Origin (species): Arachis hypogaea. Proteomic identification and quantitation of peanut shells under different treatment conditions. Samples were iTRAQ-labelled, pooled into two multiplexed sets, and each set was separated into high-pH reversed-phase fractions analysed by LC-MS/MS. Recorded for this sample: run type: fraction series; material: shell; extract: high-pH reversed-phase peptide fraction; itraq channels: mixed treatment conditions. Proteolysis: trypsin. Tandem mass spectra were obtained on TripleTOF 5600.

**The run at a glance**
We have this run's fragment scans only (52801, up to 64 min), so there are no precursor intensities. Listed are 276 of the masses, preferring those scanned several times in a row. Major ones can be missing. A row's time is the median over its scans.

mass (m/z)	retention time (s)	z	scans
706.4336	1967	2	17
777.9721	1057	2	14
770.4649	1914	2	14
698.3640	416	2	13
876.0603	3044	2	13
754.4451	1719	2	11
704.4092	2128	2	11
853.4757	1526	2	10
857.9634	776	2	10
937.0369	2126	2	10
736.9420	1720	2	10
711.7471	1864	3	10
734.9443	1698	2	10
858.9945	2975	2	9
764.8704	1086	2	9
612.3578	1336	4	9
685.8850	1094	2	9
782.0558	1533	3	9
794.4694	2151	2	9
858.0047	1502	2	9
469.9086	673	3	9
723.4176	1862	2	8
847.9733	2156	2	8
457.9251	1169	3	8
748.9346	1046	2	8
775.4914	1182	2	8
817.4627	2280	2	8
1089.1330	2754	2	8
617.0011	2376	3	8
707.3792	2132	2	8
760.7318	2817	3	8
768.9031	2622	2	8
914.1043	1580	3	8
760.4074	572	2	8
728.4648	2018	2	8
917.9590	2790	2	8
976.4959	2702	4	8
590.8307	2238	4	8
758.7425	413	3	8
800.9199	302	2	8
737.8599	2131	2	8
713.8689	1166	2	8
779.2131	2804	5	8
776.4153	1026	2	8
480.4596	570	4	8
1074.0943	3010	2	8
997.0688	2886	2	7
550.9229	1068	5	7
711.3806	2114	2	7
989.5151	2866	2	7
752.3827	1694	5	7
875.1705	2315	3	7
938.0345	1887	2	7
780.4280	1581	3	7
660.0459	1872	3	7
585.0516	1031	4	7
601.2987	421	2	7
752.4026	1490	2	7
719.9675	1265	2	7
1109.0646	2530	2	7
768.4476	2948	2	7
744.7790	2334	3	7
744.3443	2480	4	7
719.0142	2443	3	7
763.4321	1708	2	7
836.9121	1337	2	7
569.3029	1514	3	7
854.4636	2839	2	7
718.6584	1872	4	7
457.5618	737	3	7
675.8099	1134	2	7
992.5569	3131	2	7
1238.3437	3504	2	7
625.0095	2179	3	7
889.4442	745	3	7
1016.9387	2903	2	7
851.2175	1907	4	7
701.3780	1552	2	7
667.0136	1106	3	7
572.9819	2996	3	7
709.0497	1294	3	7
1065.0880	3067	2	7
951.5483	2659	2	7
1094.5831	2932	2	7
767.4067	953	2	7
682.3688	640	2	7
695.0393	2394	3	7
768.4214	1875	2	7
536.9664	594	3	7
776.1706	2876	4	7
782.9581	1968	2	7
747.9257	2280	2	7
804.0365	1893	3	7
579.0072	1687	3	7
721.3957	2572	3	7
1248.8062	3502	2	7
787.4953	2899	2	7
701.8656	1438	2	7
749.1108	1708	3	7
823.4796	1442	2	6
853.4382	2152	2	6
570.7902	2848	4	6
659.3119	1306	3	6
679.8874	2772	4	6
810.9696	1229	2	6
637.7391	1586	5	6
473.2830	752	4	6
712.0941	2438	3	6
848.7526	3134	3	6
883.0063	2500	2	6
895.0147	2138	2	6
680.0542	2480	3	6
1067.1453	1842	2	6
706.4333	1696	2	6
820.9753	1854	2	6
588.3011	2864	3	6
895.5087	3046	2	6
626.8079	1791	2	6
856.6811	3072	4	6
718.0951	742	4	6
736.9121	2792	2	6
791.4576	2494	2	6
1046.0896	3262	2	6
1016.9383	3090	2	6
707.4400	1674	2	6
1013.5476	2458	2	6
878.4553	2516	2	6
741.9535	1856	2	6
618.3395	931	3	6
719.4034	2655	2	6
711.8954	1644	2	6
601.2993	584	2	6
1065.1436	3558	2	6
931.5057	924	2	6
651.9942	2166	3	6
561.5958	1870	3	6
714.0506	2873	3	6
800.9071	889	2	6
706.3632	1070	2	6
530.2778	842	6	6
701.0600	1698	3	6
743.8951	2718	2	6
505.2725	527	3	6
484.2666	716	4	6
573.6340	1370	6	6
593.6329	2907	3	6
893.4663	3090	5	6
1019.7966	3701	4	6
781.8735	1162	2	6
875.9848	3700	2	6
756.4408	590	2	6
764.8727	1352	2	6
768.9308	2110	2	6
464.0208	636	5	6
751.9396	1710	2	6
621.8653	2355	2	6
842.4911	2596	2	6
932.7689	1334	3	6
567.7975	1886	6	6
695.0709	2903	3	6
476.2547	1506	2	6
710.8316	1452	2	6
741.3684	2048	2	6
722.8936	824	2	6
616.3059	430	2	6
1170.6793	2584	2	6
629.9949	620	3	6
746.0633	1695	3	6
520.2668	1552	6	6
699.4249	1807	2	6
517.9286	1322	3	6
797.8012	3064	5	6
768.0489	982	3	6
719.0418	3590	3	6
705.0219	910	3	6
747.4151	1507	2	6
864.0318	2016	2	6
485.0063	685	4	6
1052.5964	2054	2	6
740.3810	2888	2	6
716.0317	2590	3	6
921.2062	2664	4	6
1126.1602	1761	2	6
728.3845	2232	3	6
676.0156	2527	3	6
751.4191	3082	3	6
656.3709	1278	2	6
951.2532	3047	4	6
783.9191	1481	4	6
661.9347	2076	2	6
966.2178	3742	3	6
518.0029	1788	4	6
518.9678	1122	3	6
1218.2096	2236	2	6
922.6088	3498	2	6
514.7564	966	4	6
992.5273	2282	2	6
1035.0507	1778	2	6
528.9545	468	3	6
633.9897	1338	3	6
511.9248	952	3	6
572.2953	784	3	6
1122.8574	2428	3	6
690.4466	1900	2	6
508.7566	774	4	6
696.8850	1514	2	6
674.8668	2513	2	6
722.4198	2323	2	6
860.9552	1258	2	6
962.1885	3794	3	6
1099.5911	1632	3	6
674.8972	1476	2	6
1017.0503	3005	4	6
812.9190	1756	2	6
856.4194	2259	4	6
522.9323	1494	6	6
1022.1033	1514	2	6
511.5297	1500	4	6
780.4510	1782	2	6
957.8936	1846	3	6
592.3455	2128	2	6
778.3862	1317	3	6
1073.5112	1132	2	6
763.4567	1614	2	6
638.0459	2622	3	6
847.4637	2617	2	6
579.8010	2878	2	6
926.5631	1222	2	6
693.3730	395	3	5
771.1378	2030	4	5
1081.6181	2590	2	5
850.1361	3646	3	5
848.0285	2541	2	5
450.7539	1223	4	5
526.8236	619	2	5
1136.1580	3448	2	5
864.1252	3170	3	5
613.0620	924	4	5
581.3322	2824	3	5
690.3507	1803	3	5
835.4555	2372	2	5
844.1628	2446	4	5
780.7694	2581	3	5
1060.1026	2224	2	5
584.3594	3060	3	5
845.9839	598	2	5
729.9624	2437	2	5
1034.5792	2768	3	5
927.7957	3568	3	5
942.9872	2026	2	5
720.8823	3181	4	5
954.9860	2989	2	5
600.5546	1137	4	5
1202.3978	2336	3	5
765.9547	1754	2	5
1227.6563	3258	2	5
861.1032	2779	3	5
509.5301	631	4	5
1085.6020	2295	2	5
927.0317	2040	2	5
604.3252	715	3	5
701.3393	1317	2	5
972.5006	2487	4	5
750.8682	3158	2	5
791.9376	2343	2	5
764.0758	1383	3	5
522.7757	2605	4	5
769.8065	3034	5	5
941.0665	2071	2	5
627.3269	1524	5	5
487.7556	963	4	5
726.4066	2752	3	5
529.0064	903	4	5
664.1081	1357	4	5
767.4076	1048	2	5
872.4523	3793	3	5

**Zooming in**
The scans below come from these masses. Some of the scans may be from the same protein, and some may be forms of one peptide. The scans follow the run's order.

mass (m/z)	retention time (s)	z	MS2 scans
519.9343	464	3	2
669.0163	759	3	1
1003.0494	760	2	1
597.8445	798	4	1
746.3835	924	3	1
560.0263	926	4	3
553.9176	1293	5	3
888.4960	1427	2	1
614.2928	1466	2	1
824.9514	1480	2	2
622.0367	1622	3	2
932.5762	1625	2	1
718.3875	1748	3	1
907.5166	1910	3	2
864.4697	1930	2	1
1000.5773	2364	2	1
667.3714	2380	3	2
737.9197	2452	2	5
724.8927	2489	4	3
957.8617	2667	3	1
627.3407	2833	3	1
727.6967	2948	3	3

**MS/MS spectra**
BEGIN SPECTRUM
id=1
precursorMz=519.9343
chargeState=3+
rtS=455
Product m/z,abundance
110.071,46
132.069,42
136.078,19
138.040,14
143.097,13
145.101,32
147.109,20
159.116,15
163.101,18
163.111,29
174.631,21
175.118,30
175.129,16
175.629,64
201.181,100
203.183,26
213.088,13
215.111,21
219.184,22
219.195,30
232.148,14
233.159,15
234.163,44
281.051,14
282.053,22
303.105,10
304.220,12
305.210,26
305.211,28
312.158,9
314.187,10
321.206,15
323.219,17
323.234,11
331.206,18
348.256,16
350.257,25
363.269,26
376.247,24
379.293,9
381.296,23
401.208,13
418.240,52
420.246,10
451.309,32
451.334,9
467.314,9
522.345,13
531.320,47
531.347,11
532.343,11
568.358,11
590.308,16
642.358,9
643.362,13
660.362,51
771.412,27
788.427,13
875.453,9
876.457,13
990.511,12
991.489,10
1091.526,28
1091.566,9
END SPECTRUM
Best candidate: no reliable match

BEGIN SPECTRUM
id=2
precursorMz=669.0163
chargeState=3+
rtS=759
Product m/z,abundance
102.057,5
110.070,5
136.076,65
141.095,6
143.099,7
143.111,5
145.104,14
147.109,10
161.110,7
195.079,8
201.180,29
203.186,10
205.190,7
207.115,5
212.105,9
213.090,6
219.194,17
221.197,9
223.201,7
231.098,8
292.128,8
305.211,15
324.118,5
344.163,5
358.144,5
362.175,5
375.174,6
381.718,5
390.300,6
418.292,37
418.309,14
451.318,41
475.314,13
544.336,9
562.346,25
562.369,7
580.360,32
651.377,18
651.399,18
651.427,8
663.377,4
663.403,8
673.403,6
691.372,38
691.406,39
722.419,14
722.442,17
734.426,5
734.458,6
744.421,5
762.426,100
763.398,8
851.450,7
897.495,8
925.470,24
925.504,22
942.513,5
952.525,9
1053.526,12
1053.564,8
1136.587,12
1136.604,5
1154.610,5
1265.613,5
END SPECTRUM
Best candidate: (itraq8)-IGSEAYQTEAAEK(itraq8) 99%
Annotated peaks: 136.076: immonium Y; 231.098: int. TE; 292.128: int. YQ; 305.211: intact tag; 390.300: a1; 418.292: b1; 451.318: y1; 475.314: b2; 544.336: b3-H2O; 562.346: b3; 580.360: y2; 651.399: y3; 663.403: a4; 691.406: b4; 722.442: y4; 744.421: b5-H2O; 762.426: b5; 897.495: a6; 925.504: b6; 952.525: y6; 1053.564: b7; 1136.587: b8-H2O; 1154.610: b8; 1265.613: b9-H2O

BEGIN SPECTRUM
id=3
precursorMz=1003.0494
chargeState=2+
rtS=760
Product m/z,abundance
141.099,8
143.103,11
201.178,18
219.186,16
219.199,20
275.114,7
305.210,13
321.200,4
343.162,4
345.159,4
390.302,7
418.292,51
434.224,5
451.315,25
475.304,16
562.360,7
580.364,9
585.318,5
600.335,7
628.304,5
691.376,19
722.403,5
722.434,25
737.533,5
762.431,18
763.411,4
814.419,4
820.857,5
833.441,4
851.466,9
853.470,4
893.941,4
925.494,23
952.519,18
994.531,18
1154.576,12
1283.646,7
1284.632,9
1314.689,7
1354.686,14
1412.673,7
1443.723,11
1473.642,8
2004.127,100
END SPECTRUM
Same neutral mass as scan 2, at another charge and at about the same time. The peaks in common include scan 2's b1, b3, b5, b6, y1, y2, y4 and y6.
Best candidate: (itraq8)-IGSEAYQTEAAEK(itraq8) 99%
Annotated peaks: 305.210: intact tag; 390.302: a1; 418.292: b1; 451.315: y1; 562.360: b3; 580.364: y2; 722.434: y4; 762.431: b5; 851.466: y5; 925.494: b6; 952.519: y6; 994.531: precursor-NH3(2+); 1154.576: b8; 1283.646: b9; 1314.689: y9; 1354.686: b10; 1443.723: y10

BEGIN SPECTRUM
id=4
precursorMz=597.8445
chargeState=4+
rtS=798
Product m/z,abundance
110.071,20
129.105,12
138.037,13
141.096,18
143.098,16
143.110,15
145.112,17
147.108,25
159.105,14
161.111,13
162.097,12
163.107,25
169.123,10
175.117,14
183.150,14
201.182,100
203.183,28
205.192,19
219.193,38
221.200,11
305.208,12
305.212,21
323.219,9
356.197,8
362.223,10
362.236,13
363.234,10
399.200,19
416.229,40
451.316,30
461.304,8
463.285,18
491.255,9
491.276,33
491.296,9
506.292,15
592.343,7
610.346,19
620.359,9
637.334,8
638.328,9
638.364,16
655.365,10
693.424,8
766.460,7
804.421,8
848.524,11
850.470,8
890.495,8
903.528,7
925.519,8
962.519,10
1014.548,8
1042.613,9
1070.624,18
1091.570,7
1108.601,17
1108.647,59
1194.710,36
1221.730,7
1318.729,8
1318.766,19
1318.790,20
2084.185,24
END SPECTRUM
Best candidate: (itraq8)-GEFK(itraq8)PLPYK(itraq8)PGSR 99%
Annotated peaks: 175.117: y1; 305.212: intact tag; 362.236: b1; 399.200: y4-NH3; 416.229: y4; 463.285: a2; 491.276: b2; 506.292: y6(2+); 610.346: a3; 693.424: int. PYK(itraq8); 848.524: y5; 1070.624: b4; 1108.647: y7; 1194.710: precursor(2+); 1221.730: y8; 1318.790: y9

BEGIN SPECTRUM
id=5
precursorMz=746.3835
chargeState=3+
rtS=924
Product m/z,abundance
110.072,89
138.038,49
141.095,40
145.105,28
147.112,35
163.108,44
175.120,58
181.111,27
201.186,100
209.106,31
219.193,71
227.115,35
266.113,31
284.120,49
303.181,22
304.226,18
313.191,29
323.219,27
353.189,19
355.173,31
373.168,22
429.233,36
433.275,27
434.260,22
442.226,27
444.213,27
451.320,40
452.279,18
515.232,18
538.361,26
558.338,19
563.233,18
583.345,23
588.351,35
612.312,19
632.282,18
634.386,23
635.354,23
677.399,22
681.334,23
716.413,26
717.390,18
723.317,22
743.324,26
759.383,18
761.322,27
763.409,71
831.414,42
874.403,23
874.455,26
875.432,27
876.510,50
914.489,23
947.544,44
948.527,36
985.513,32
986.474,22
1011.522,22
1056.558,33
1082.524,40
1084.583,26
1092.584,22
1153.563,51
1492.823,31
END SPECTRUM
Best candidate: (itraq8)-ESLEIAHAAHLEAEEQR 99%
Annotated peaks: 110.072: immonium H; 175.120: y1; 303.181: y2; 434.260: b1; 634.386: b3; 681.334: y12(2+); 743.324: y6-H2O; 763.409: b4; 876.510: b5; 947.544: b6; 1082.524: y9; 1084.583: b7; 1153.563: y10

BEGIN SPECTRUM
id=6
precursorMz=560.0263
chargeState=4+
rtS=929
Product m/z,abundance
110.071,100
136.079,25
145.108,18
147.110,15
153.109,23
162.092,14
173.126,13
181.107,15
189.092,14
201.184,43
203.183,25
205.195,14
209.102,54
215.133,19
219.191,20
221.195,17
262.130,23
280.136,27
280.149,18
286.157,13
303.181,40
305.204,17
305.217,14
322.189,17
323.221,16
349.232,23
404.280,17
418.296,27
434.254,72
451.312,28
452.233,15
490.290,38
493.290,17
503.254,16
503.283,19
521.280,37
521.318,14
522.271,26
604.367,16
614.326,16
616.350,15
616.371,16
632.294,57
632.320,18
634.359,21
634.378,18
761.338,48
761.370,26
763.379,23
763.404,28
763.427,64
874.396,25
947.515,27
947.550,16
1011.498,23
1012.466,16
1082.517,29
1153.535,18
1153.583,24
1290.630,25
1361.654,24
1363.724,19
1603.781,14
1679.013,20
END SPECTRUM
The same neutral mass as scan 5, in a different charge state and at about the same time. Shared peaks include that scan's b1, b3, b4, b6, y2 and y9.
Best candidate: (itraq8)-ESLEIAHAAHLEAEEQR 99%
Annotated peaks: 110.071: immonium H; 303.181: y2; 322.189: int. IAH; 434.254: b1; 493.290: a2; 503.283: b2-H2O; 521.280: b2; 616.371: b3-H2O; 632.294: y5; 634.378: b3; 761.338: y6; 763.404: b4; 947.550: b6; 1011.498: y8; 1082.517: y9; 1290.630: y11; 1361.654: y12; 1363.724: b10; 1603.781: y14

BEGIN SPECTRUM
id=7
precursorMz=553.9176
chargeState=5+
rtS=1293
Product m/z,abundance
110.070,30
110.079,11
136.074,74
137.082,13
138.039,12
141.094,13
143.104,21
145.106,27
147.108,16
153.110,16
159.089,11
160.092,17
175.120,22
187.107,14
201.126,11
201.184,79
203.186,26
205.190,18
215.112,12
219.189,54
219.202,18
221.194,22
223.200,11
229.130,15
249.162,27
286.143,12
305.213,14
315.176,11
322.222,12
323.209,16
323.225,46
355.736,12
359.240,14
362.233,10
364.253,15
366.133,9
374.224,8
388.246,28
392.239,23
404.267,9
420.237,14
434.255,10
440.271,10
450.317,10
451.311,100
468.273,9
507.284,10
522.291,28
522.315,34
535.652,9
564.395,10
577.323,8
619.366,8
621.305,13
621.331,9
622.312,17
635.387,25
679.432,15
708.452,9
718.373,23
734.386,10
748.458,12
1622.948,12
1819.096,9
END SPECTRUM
Best candidate: no confident match

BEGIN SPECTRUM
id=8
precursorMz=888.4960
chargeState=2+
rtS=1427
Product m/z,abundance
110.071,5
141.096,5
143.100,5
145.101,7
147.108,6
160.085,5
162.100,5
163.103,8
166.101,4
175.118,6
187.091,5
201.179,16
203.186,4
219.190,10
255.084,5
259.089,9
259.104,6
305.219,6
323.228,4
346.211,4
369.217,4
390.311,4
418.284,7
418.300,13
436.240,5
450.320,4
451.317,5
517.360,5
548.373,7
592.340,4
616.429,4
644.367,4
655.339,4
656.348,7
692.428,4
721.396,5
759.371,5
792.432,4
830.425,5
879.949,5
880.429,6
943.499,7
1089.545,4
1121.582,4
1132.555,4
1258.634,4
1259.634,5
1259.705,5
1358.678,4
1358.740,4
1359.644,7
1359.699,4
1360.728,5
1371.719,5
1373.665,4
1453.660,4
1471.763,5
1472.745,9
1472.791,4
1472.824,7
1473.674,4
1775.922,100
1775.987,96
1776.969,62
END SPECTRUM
Best candidate: (itraq8)-IVVMAGQEGPTITR 70% / other 30%
Annotated peaks: 175.118: y1; 418.300: b1; 517.360: b2; 616.429: b3; 644.367: y6; 1259.634: y12; 1775.987: precursor

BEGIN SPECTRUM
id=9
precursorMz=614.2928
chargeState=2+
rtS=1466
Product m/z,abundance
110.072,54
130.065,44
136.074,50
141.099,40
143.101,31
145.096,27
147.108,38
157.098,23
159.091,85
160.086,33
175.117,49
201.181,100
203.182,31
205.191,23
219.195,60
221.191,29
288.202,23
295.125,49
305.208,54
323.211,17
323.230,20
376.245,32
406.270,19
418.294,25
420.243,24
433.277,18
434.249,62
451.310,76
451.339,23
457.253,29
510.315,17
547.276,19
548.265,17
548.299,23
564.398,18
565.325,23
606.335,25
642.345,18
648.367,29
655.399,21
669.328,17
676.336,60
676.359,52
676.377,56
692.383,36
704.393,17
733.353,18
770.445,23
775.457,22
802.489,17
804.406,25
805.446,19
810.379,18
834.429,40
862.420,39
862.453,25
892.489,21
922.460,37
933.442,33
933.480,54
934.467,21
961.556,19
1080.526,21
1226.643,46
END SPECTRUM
Best candidate: (itraq8)-ENQWAFE 98%
Annotated peaks: 159.091: immonium W; 295.125: y2; 305.208: intact tag; 434.249: b1; 548.299: b2; 648.367: a3; 676.359: b3; 834.429: a4; 862.420: b4; 933.480: b5; 1080.526: b6

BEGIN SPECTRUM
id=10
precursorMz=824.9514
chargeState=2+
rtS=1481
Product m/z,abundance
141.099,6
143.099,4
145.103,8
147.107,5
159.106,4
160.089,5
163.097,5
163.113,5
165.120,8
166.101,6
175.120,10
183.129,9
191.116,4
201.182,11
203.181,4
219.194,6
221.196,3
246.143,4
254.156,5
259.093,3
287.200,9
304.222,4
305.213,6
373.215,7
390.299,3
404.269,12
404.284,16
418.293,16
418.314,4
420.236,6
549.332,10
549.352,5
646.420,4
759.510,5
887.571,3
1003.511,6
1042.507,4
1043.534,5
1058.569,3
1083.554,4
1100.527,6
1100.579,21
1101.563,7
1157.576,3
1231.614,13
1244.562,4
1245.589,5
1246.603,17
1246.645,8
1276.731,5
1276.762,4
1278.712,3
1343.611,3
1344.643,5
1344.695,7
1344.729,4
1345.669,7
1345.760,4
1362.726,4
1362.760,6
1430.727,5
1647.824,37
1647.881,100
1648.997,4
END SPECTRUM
Best candidate: (itraq8)-LMPPPSAIEYAR 90%
Annotated peaks: 175.120: y1; 305.213: intact tag; 390.299: a1; 418.293: b1; 549.332: b2; 1003.511: y9; 1083.554: y10-NH3; 1100.579: y10; 1231.614: y11

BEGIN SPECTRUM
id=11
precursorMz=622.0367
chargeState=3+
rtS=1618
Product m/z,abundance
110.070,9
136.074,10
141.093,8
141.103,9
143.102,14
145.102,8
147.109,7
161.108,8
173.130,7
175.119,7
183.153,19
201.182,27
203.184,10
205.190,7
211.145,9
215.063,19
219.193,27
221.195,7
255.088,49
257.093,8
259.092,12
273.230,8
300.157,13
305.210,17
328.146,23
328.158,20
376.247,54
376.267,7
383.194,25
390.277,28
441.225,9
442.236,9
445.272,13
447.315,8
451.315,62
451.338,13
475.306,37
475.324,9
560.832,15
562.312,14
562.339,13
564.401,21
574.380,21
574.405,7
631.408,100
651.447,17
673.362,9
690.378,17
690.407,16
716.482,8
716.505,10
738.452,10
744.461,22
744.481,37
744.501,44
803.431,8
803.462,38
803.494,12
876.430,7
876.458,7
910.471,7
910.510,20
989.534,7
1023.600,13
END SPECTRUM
Best candidate: (itraq8)-AVVGLPLGDSSLK(itraq8) 99%
Annotated peaks: 305.210: intact tag; 376.247: b1; 383.194: int. PLGD; 447.315: a2; 451.315: y1; 475.324: b2; 560.832: y8(2+); 564.401: y2; 574.380: b3; 631.408: b4; 651.447: y3; 738.452: y4; 744.501: b5; 910.510: y6; 1023.600: y7

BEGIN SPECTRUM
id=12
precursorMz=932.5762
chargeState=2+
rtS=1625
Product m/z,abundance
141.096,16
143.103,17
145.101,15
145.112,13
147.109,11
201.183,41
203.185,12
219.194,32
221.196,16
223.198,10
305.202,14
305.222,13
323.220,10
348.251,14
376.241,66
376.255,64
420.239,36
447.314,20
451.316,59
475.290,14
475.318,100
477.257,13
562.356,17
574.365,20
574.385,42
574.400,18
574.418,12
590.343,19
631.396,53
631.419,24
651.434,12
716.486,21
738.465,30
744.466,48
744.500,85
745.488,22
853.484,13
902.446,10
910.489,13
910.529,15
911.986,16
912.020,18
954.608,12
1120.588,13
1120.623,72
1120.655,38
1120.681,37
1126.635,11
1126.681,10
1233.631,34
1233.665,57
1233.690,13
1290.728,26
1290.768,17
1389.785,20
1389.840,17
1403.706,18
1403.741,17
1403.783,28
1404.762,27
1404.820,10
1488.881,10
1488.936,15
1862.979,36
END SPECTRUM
The same neutral mass as scan 11, at another charge and at about the same time. The peaks in common include that scan's b2, b3, b4, b5, y1, y3, y4 and y6.
Best candidate: (itraq8)-AVVGLPLGDSSLK(itraq8) 99%
Annotated peaks: 348.251: a1; 376.255: b1; 451.316: y1; 475.318: b2; 574.385: b3; 631.419: b4; 651.434: y3; 738.465: y4; 744.500: b5; 853.484: y5; 910.529: y6; 1120.655: y8; 1126.681: b9; 1290.768: y10; 1389.840: y11; 1488.881: y12

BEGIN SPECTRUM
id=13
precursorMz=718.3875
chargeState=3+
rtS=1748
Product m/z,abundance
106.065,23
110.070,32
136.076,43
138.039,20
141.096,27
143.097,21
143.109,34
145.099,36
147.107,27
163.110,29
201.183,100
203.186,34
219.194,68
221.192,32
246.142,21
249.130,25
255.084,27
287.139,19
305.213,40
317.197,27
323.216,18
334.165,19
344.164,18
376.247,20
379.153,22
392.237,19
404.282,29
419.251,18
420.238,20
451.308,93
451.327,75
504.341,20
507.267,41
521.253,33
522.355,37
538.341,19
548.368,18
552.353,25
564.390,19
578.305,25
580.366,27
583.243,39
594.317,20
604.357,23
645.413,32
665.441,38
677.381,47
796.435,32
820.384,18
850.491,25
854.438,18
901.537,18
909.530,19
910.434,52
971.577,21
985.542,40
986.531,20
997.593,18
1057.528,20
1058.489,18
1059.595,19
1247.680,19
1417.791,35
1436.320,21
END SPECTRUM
Best candidate: (itraq8)-SDSSTQFVQGFITK(itraq8) 90%
Annotated peaks: 305.213: intact tag; 392.237: b1; 451.327: y1; 507.267: b2; 552.353: y2; 665.441: y3; 677.381: y9-H2O(2+); 910.434: b6; 997.593: y6; 1057.528: b7

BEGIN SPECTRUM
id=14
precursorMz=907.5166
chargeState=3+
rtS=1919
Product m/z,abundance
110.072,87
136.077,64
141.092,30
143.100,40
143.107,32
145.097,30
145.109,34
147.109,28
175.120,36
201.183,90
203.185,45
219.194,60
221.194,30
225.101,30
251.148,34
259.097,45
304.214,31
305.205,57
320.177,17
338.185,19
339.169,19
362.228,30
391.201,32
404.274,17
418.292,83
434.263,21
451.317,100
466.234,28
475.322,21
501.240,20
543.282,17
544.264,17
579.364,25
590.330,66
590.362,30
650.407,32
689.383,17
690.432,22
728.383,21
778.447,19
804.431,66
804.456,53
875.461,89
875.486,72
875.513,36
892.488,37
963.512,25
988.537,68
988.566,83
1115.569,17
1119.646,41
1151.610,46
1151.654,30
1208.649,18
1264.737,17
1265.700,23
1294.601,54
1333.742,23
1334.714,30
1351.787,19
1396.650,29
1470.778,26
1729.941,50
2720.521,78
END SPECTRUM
Best candidate: (itraq8)-GLDVDALYISHIQVNQAQK(itraq8) 99%
Annotated peaks: 110.072: immonium H; 136.077: immonium Y; 362.228: b1; 451.317: y1; 475.322: b2; 650.407: y3; 804.431: b5; 875.486: b6; 963.512: b15-NH3(2+); 988.566: b7; 1119.646: y7; 1151.610: b8; 1333.742: b10-H2O; 1470.778: b11-H2O; 1729.941: b13; 2720.521: precursor

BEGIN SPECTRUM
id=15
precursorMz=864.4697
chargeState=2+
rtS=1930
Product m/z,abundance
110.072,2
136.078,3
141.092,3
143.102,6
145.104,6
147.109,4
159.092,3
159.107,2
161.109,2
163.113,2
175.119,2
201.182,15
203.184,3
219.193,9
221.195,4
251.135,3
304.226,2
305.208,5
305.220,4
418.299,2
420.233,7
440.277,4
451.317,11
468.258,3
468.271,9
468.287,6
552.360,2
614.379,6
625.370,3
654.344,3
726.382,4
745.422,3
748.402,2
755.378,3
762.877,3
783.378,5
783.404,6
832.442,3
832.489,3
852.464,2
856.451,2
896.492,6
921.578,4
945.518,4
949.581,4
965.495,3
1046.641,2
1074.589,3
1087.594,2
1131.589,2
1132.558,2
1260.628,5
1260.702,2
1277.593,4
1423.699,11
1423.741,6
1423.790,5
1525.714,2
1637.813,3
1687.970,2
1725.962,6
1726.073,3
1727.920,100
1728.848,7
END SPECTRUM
Best candidate: (itraq8)-YWEISMYK(itraq8) 99%
Annotated peaks: 136.078: immonium Y; 159.092: immonium W; 440.277: a1; 451.317: y1; 468.271: b1; 614.379: y2; 654.344: b2; 745.422: y3; 783.404: b3; 832.442: y4; 896.492: b4; 965.495: b5-H2O; 1074.589: y6; 1277.593: b7; 1727.920: precursor

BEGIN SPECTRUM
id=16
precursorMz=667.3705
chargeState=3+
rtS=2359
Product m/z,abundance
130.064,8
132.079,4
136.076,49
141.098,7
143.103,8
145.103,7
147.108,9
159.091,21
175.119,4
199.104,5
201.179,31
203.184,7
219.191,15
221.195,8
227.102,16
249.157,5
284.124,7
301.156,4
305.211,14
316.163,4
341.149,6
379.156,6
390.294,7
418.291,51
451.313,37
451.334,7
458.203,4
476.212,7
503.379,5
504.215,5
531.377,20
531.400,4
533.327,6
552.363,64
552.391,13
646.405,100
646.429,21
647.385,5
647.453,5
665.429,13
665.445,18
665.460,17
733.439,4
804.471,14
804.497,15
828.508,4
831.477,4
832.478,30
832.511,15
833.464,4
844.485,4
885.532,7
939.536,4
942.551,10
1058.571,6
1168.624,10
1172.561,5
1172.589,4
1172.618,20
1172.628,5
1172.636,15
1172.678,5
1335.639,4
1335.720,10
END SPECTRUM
Best candidate: (itraq8)-LIDWPEGGYLTK(itraq8) 99%
Annotated peaks: 136.076: immonium Y; 159.091: immonium W; 227.102: int. PE; 284.124: int. PEG; 305.211: intact tag; 390.294: a1; 418.291: b1; 451.313: y1; 503.379: a2; 531.377: b2; 552.363: y2; 646.405: b3; 665.445: y3; 828.508: y4; 832.478: b4; 885.532: y5; 942.551: y6; 1058.571: b6; 1168.624: y8; 1172.628: b8

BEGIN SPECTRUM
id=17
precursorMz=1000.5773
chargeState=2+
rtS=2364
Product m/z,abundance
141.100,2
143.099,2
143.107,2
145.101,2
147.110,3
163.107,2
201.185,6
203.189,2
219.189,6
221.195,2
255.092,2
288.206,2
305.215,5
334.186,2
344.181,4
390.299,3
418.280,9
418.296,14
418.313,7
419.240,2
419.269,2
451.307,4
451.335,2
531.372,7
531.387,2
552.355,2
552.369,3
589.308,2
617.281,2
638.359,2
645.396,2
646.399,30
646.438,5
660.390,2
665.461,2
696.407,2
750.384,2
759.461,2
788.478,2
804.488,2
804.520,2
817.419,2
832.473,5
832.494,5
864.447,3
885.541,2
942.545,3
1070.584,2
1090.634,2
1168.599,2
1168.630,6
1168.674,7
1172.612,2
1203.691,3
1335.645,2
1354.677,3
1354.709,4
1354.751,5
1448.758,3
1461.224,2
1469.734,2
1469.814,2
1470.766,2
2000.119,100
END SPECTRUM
The same neutral mass as scan 16, at another charge and at about the same time. The peaks in common include scan 16's b3, b4, b8, y2, y3, y5, y6 and y8.
Best candidate: (itraq8)-LIDWPEGGYLTK(itraq8) 99%
Annotated peaks: 390.299: a1; 418.296: b1; 531.387: b2; 552.369: y2; 646.399: b3; 665.461: y3; 804.488: a4; 832.494: b4; 885.541: y5; 942.545: y6; 1168.630: y8; 1172.612: b8; 1354.751: y9; 1448.758: b10; 1469.734: y10; 2000.119: precursor

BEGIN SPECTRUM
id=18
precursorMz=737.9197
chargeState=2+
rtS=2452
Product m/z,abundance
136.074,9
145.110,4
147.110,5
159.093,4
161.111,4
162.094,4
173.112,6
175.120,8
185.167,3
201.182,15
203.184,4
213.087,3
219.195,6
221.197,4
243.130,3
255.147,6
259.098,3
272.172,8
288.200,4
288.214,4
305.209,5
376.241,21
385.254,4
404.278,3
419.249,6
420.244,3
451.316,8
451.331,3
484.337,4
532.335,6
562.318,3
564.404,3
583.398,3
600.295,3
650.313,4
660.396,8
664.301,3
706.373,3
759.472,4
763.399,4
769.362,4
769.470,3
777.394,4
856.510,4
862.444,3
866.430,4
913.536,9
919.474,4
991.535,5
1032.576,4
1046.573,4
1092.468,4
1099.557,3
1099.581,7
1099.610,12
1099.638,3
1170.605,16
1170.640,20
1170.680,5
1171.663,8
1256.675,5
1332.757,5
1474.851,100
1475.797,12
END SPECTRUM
Best candidate: (itraq8)-AWGSWVVLPR 99%
Annotated peaks: 159.093: immonium W; 175.120: y1; 255.147: y2-NH3; 272.172: y2; 385.254: y3; 420.244: y7-NH3(2+); 583.398: y5; 706.373: b4; 769.470: y6; 856.510: y7; 913.536: y8; 991.535: b6; 1099.610: y9; 1474.851: precursor

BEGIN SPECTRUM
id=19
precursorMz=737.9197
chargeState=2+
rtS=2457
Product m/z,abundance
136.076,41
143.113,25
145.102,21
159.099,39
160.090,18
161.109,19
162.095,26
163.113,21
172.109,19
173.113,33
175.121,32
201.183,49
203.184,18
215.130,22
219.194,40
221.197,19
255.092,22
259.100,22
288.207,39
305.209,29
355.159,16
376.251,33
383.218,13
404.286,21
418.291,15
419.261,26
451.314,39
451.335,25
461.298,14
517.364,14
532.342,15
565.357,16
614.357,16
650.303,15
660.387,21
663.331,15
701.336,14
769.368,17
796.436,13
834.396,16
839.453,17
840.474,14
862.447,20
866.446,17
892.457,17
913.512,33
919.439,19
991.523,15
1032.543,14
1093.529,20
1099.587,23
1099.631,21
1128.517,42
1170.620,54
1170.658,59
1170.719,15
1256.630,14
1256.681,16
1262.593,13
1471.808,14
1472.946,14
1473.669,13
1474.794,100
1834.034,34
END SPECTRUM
The same precursor as scan 18 and at about the same time. The peaks in common include scan 18's b6, y1 and y9.
Best candidate: (itraq8)-AWGSWVVLPR 90%
Annotated peaks: 175.121: y1; 305.209: intact tag; 376.251: b1; 892.457: b5; 913.512: y8; 991.523: b6; 1099.587: y9

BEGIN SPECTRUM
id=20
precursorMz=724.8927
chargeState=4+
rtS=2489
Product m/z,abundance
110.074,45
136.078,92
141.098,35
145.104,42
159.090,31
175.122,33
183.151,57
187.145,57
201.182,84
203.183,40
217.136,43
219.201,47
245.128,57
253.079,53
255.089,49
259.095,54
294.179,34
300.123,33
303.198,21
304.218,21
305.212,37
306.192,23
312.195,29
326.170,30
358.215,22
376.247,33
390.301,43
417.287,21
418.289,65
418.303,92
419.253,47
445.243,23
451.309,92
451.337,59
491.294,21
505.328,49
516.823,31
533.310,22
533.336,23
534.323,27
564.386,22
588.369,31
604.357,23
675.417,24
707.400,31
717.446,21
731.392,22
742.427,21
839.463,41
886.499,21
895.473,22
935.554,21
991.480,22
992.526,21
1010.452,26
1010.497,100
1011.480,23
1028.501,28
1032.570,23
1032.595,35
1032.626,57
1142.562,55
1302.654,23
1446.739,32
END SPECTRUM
Best candidate: (itraq8)-ISSDSTDPLTIETSLPFISHK(itraq8) 85% / other 15%
Annotated peaks: 110.074: immonium H; 305.212: intact tag; 312.195: int. PLT; 358.215: int. LPF; 390.301: a1; 418.303: b1; 505.328: b2; 516.823: y6(2+); 588.369: y2; 675.417: y3; 707.400: b4; 886.499: y13-H2O(2+); 895.473: b6; 935.554: y5; 1010.497: b7; 1032.626: y6

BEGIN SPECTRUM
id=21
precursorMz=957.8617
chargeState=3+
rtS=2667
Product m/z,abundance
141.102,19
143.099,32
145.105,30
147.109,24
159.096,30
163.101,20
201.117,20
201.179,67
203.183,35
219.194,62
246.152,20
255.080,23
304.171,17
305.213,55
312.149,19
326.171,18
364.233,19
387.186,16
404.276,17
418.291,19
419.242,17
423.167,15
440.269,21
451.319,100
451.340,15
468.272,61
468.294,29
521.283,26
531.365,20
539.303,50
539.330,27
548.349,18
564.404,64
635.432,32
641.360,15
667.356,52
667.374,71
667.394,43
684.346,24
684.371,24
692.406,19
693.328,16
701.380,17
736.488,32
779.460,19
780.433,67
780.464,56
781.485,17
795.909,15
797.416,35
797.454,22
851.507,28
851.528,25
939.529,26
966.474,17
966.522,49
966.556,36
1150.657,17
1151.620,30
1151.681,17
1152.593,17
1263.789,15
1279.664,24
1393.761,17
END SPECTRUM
Best candidate: (itraq8)-YAQLWGQQNNTIDAIDTAIK(itraq8) 99%
Annotated peaks: 305.213: intact tag; 451.319: y1; 468.272: b1; 539.303: b2; 564.404: y2; 635.432: y3; 667.374: b3; 736.488: y4; 780.464: b4; 851.507: y5; 966.522: b5; 1150.657: y8; 1151.620: b7; 1279.664: b8

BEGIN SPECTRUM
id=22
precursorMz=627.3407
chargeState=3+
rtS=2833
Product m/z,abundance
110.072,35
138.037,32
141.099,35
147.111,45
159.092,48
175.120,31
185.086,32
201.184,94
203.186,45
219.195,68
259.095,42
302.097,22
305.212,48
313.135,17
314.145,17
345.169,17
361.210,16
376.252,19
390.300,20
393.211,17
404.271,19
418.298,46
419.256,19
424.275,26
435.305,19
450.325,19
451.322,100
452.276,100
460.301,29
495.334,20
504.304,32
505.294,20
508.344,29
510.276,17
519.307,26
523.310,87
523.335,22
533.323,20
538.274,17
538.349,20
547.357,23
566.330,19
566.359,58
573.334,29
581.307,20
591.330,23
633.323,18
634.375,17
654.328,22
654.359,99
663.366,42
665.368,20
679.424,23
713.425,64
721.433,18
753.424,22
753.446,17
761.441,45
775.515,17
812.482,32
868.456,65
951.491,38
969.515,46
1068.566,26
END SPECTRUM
Best candidate: (itraq8)-FAMVDTVVFDK(itraq8) 99%
Annotated peaks: 305.212: intact tag; 451.322: y1; 452.276: b1; 523.310: b2; 654.359: b3; 713.425: y3; 753.424: b4; 812.482: y4; 868.456: b5; 951.491: b6-H2O; 969.515: b6; 1068.566: b7

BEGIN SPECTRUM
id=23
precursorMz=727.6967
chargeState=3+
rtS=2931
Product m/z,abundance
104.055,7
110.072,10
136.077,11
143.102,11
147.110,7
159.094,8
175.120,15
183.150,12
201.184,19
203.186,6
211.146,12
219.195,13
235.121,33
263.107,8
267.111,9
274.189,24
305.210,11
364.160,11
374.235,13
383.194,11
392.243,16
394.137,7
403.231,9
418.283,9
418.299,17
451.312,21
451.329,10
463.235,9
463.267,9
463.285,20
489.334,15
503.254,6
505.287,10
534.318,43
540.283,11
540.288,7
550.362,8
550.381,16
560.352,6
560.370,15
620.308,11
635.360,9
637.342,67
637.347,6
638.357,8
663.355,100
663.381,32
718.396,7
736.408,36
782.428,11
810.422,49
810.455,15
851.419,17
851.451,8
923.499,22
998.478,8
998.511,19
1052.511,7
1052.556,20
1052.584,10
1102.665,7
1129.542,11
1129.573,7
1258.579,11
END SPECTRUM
Best candidate: (itraq8)-SAAEFLEMFDVPHEVR 99%
Annotated peaks: 104.055: immonium M; 110.072: immonium H; 175.120: y1; 235.121: int. PH; 267.111: int. HE; 274.189: y2; 305.210: intact tag; 364.160: int. PHE; 392.243: b1; 403.231: y3; 463.285: b2; 534.318: b3; 540.288: y4; 620.308: y5-NH3; 637.342: y5; 663.355: b4; 718.396: y6-H2O; 736.408: y6; 810.422: b5; 851.451: y7; 923.499: b6; 998.511: y8; 1052.556: b7; 1129.542: y9; 1258.579: y10

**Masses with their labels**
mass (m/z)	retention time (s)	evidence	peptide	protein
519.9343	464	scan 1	not assigned	-
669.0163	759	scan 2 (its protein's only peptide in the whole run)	(itraq8)-IGSEAYQTEAAEK(itraq8)	Alpha/beta hydrolase fold-3 domain-containing protein (A0A444Y437) (rests on one peptide)
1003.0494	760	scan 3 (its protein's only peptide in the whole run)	(itraq8)-IGSEAYQTEAAEK(itraq8)	Alpha/beta hydrolase fold-3 domain-containing protein (A0A444Y437) (rests on one peptide)
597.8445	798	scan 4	(itraq8)-GEFK(itraq8)PLPYK(itraq8)PGSR	Glucose-6-phosphate 1-dehydrogenase (A0A445EUJ0)
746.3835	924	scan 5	(itraq8)-ESLEIAHAAHLEAEEQR	Protein WEAK CHLOROPLAST MOVEMENT UNDER BLUE LIGHT 1 (A0A445BS41)
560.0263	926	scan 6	(itraq8)-ESLEIAHAAHLEAEEQR	Protein WEAK CHLOROPLAST MOVEMENT UNDER BLUE LIGHT 1 (A0A445BS41)
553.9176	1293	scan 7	not assigned	-
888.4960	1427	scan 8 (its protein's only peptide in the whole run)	(itraq8)-IVVMAGQEGPTITR (uncertain)	BRO1 domain-containing protein (A0A444YYK1), if the peptide is right (rests on one peptide)
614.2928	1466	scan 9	(itraq8)-ENQWAFE	Glucose-6-phosphate 1-dehydrogenase (A0A445EUJ0)
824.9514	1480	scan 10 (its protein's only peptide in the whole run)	(itraq8)-LMPPPSAIEYAR	histone acetyltransferase (A0A445DQM7) (rests on one peptide)
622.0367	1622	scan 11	(itraq8)-AVVGLPLGDSSLK(itraq8)	phosphoribosylaminoimidazole carboxylase (A0A444XNG7)
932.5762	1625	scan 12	(itraq8)-AVVGLPLGDSSLK(itraq8)	phosphoribosylaminoimidazole carboxylase (A0A444XNG7)
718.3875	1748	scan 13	(itraq8)-SDSSTQFVQGFITK(itraq8)	a variant or close relative of SEC7 domain-containing protein (A0A444ZLF4)
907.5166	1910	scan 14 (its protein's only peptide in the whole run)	(itraq8)-GLDVDALYISHIQVNQAQK(itraq8)	60S ribosomal protein L17 (A0A445A4B5) (rests on one peptide)
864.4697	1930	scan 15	(itraq8)-YWEISMYK(itraq8)	SEC7 domain-containing protein (A0A444ZLF4)
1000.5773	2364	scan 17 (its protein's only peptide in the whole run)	(itraq8)-LIDWPEGGYLTK(itraq8)	AMP-dependent synthetase/ligase domain-containing protein (A0A445CEB1) (rests on one peptide)
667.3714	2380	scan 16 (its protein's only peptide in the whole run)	(itraq8)-LIDWPEGGYLTK(itraq8)	AMP-dependent synthetase/ligase domain-containing protein (A0A445CEB1) (rests on one peptide)
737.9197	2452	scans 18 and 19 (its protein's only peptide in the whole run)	(itraq8)-AWGSWVVLPR	Rubisco accumulation factor 1 C-terminal domain-containing protein (A0A445AKK3) (rests on one peptide)
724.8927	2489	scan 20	(itraq8)-ISSDSTDPLTIETSLPFISHK(itraq8)	Pyruvate dehydrogenase E1 component subunit alpha (A0A444Z6A6)
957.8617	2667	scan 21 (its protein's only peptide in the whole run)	(itraq8)-YAQLWGQQNNTIDAIDTAIK(itraq8)	ABC transporter B family member (A0A445C7V5) (rests on one peptide)
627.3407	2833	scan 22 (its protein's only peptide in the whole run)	(itraq8)-FAMVDTVVFDK(itraq8)	HMA domain-containing protein (A0A445DML3) (rests on one peptide)
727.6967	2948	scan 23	(itraq8)-SAAEFLEMFDVPHEVR	phosphoribosylaminoimidazole carboxylase (A0A444XNG7)

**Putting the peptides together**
- Scans 4 and 9: 2 peptides of Glucose-6-phosphate 1-dehydrogenase (Ahy_A01g003929, A0A445EUJ0). These scans cover residues 444-456 and 955-961 of its 961 residues.
- Scans 11, 12 and 23: 2 peptides of phosphoribosylaminoimidazole carboxylase (Ahy_B09g097121, A0A444XNG7). These scans cover residues 376-388 and 490-505 of its 640 residues.
- Scans 13 and 15: 2 peptides of SEC7 domain-containing protein (Ahy_B04g071711, A0A444ZLF4) or of its close relatives.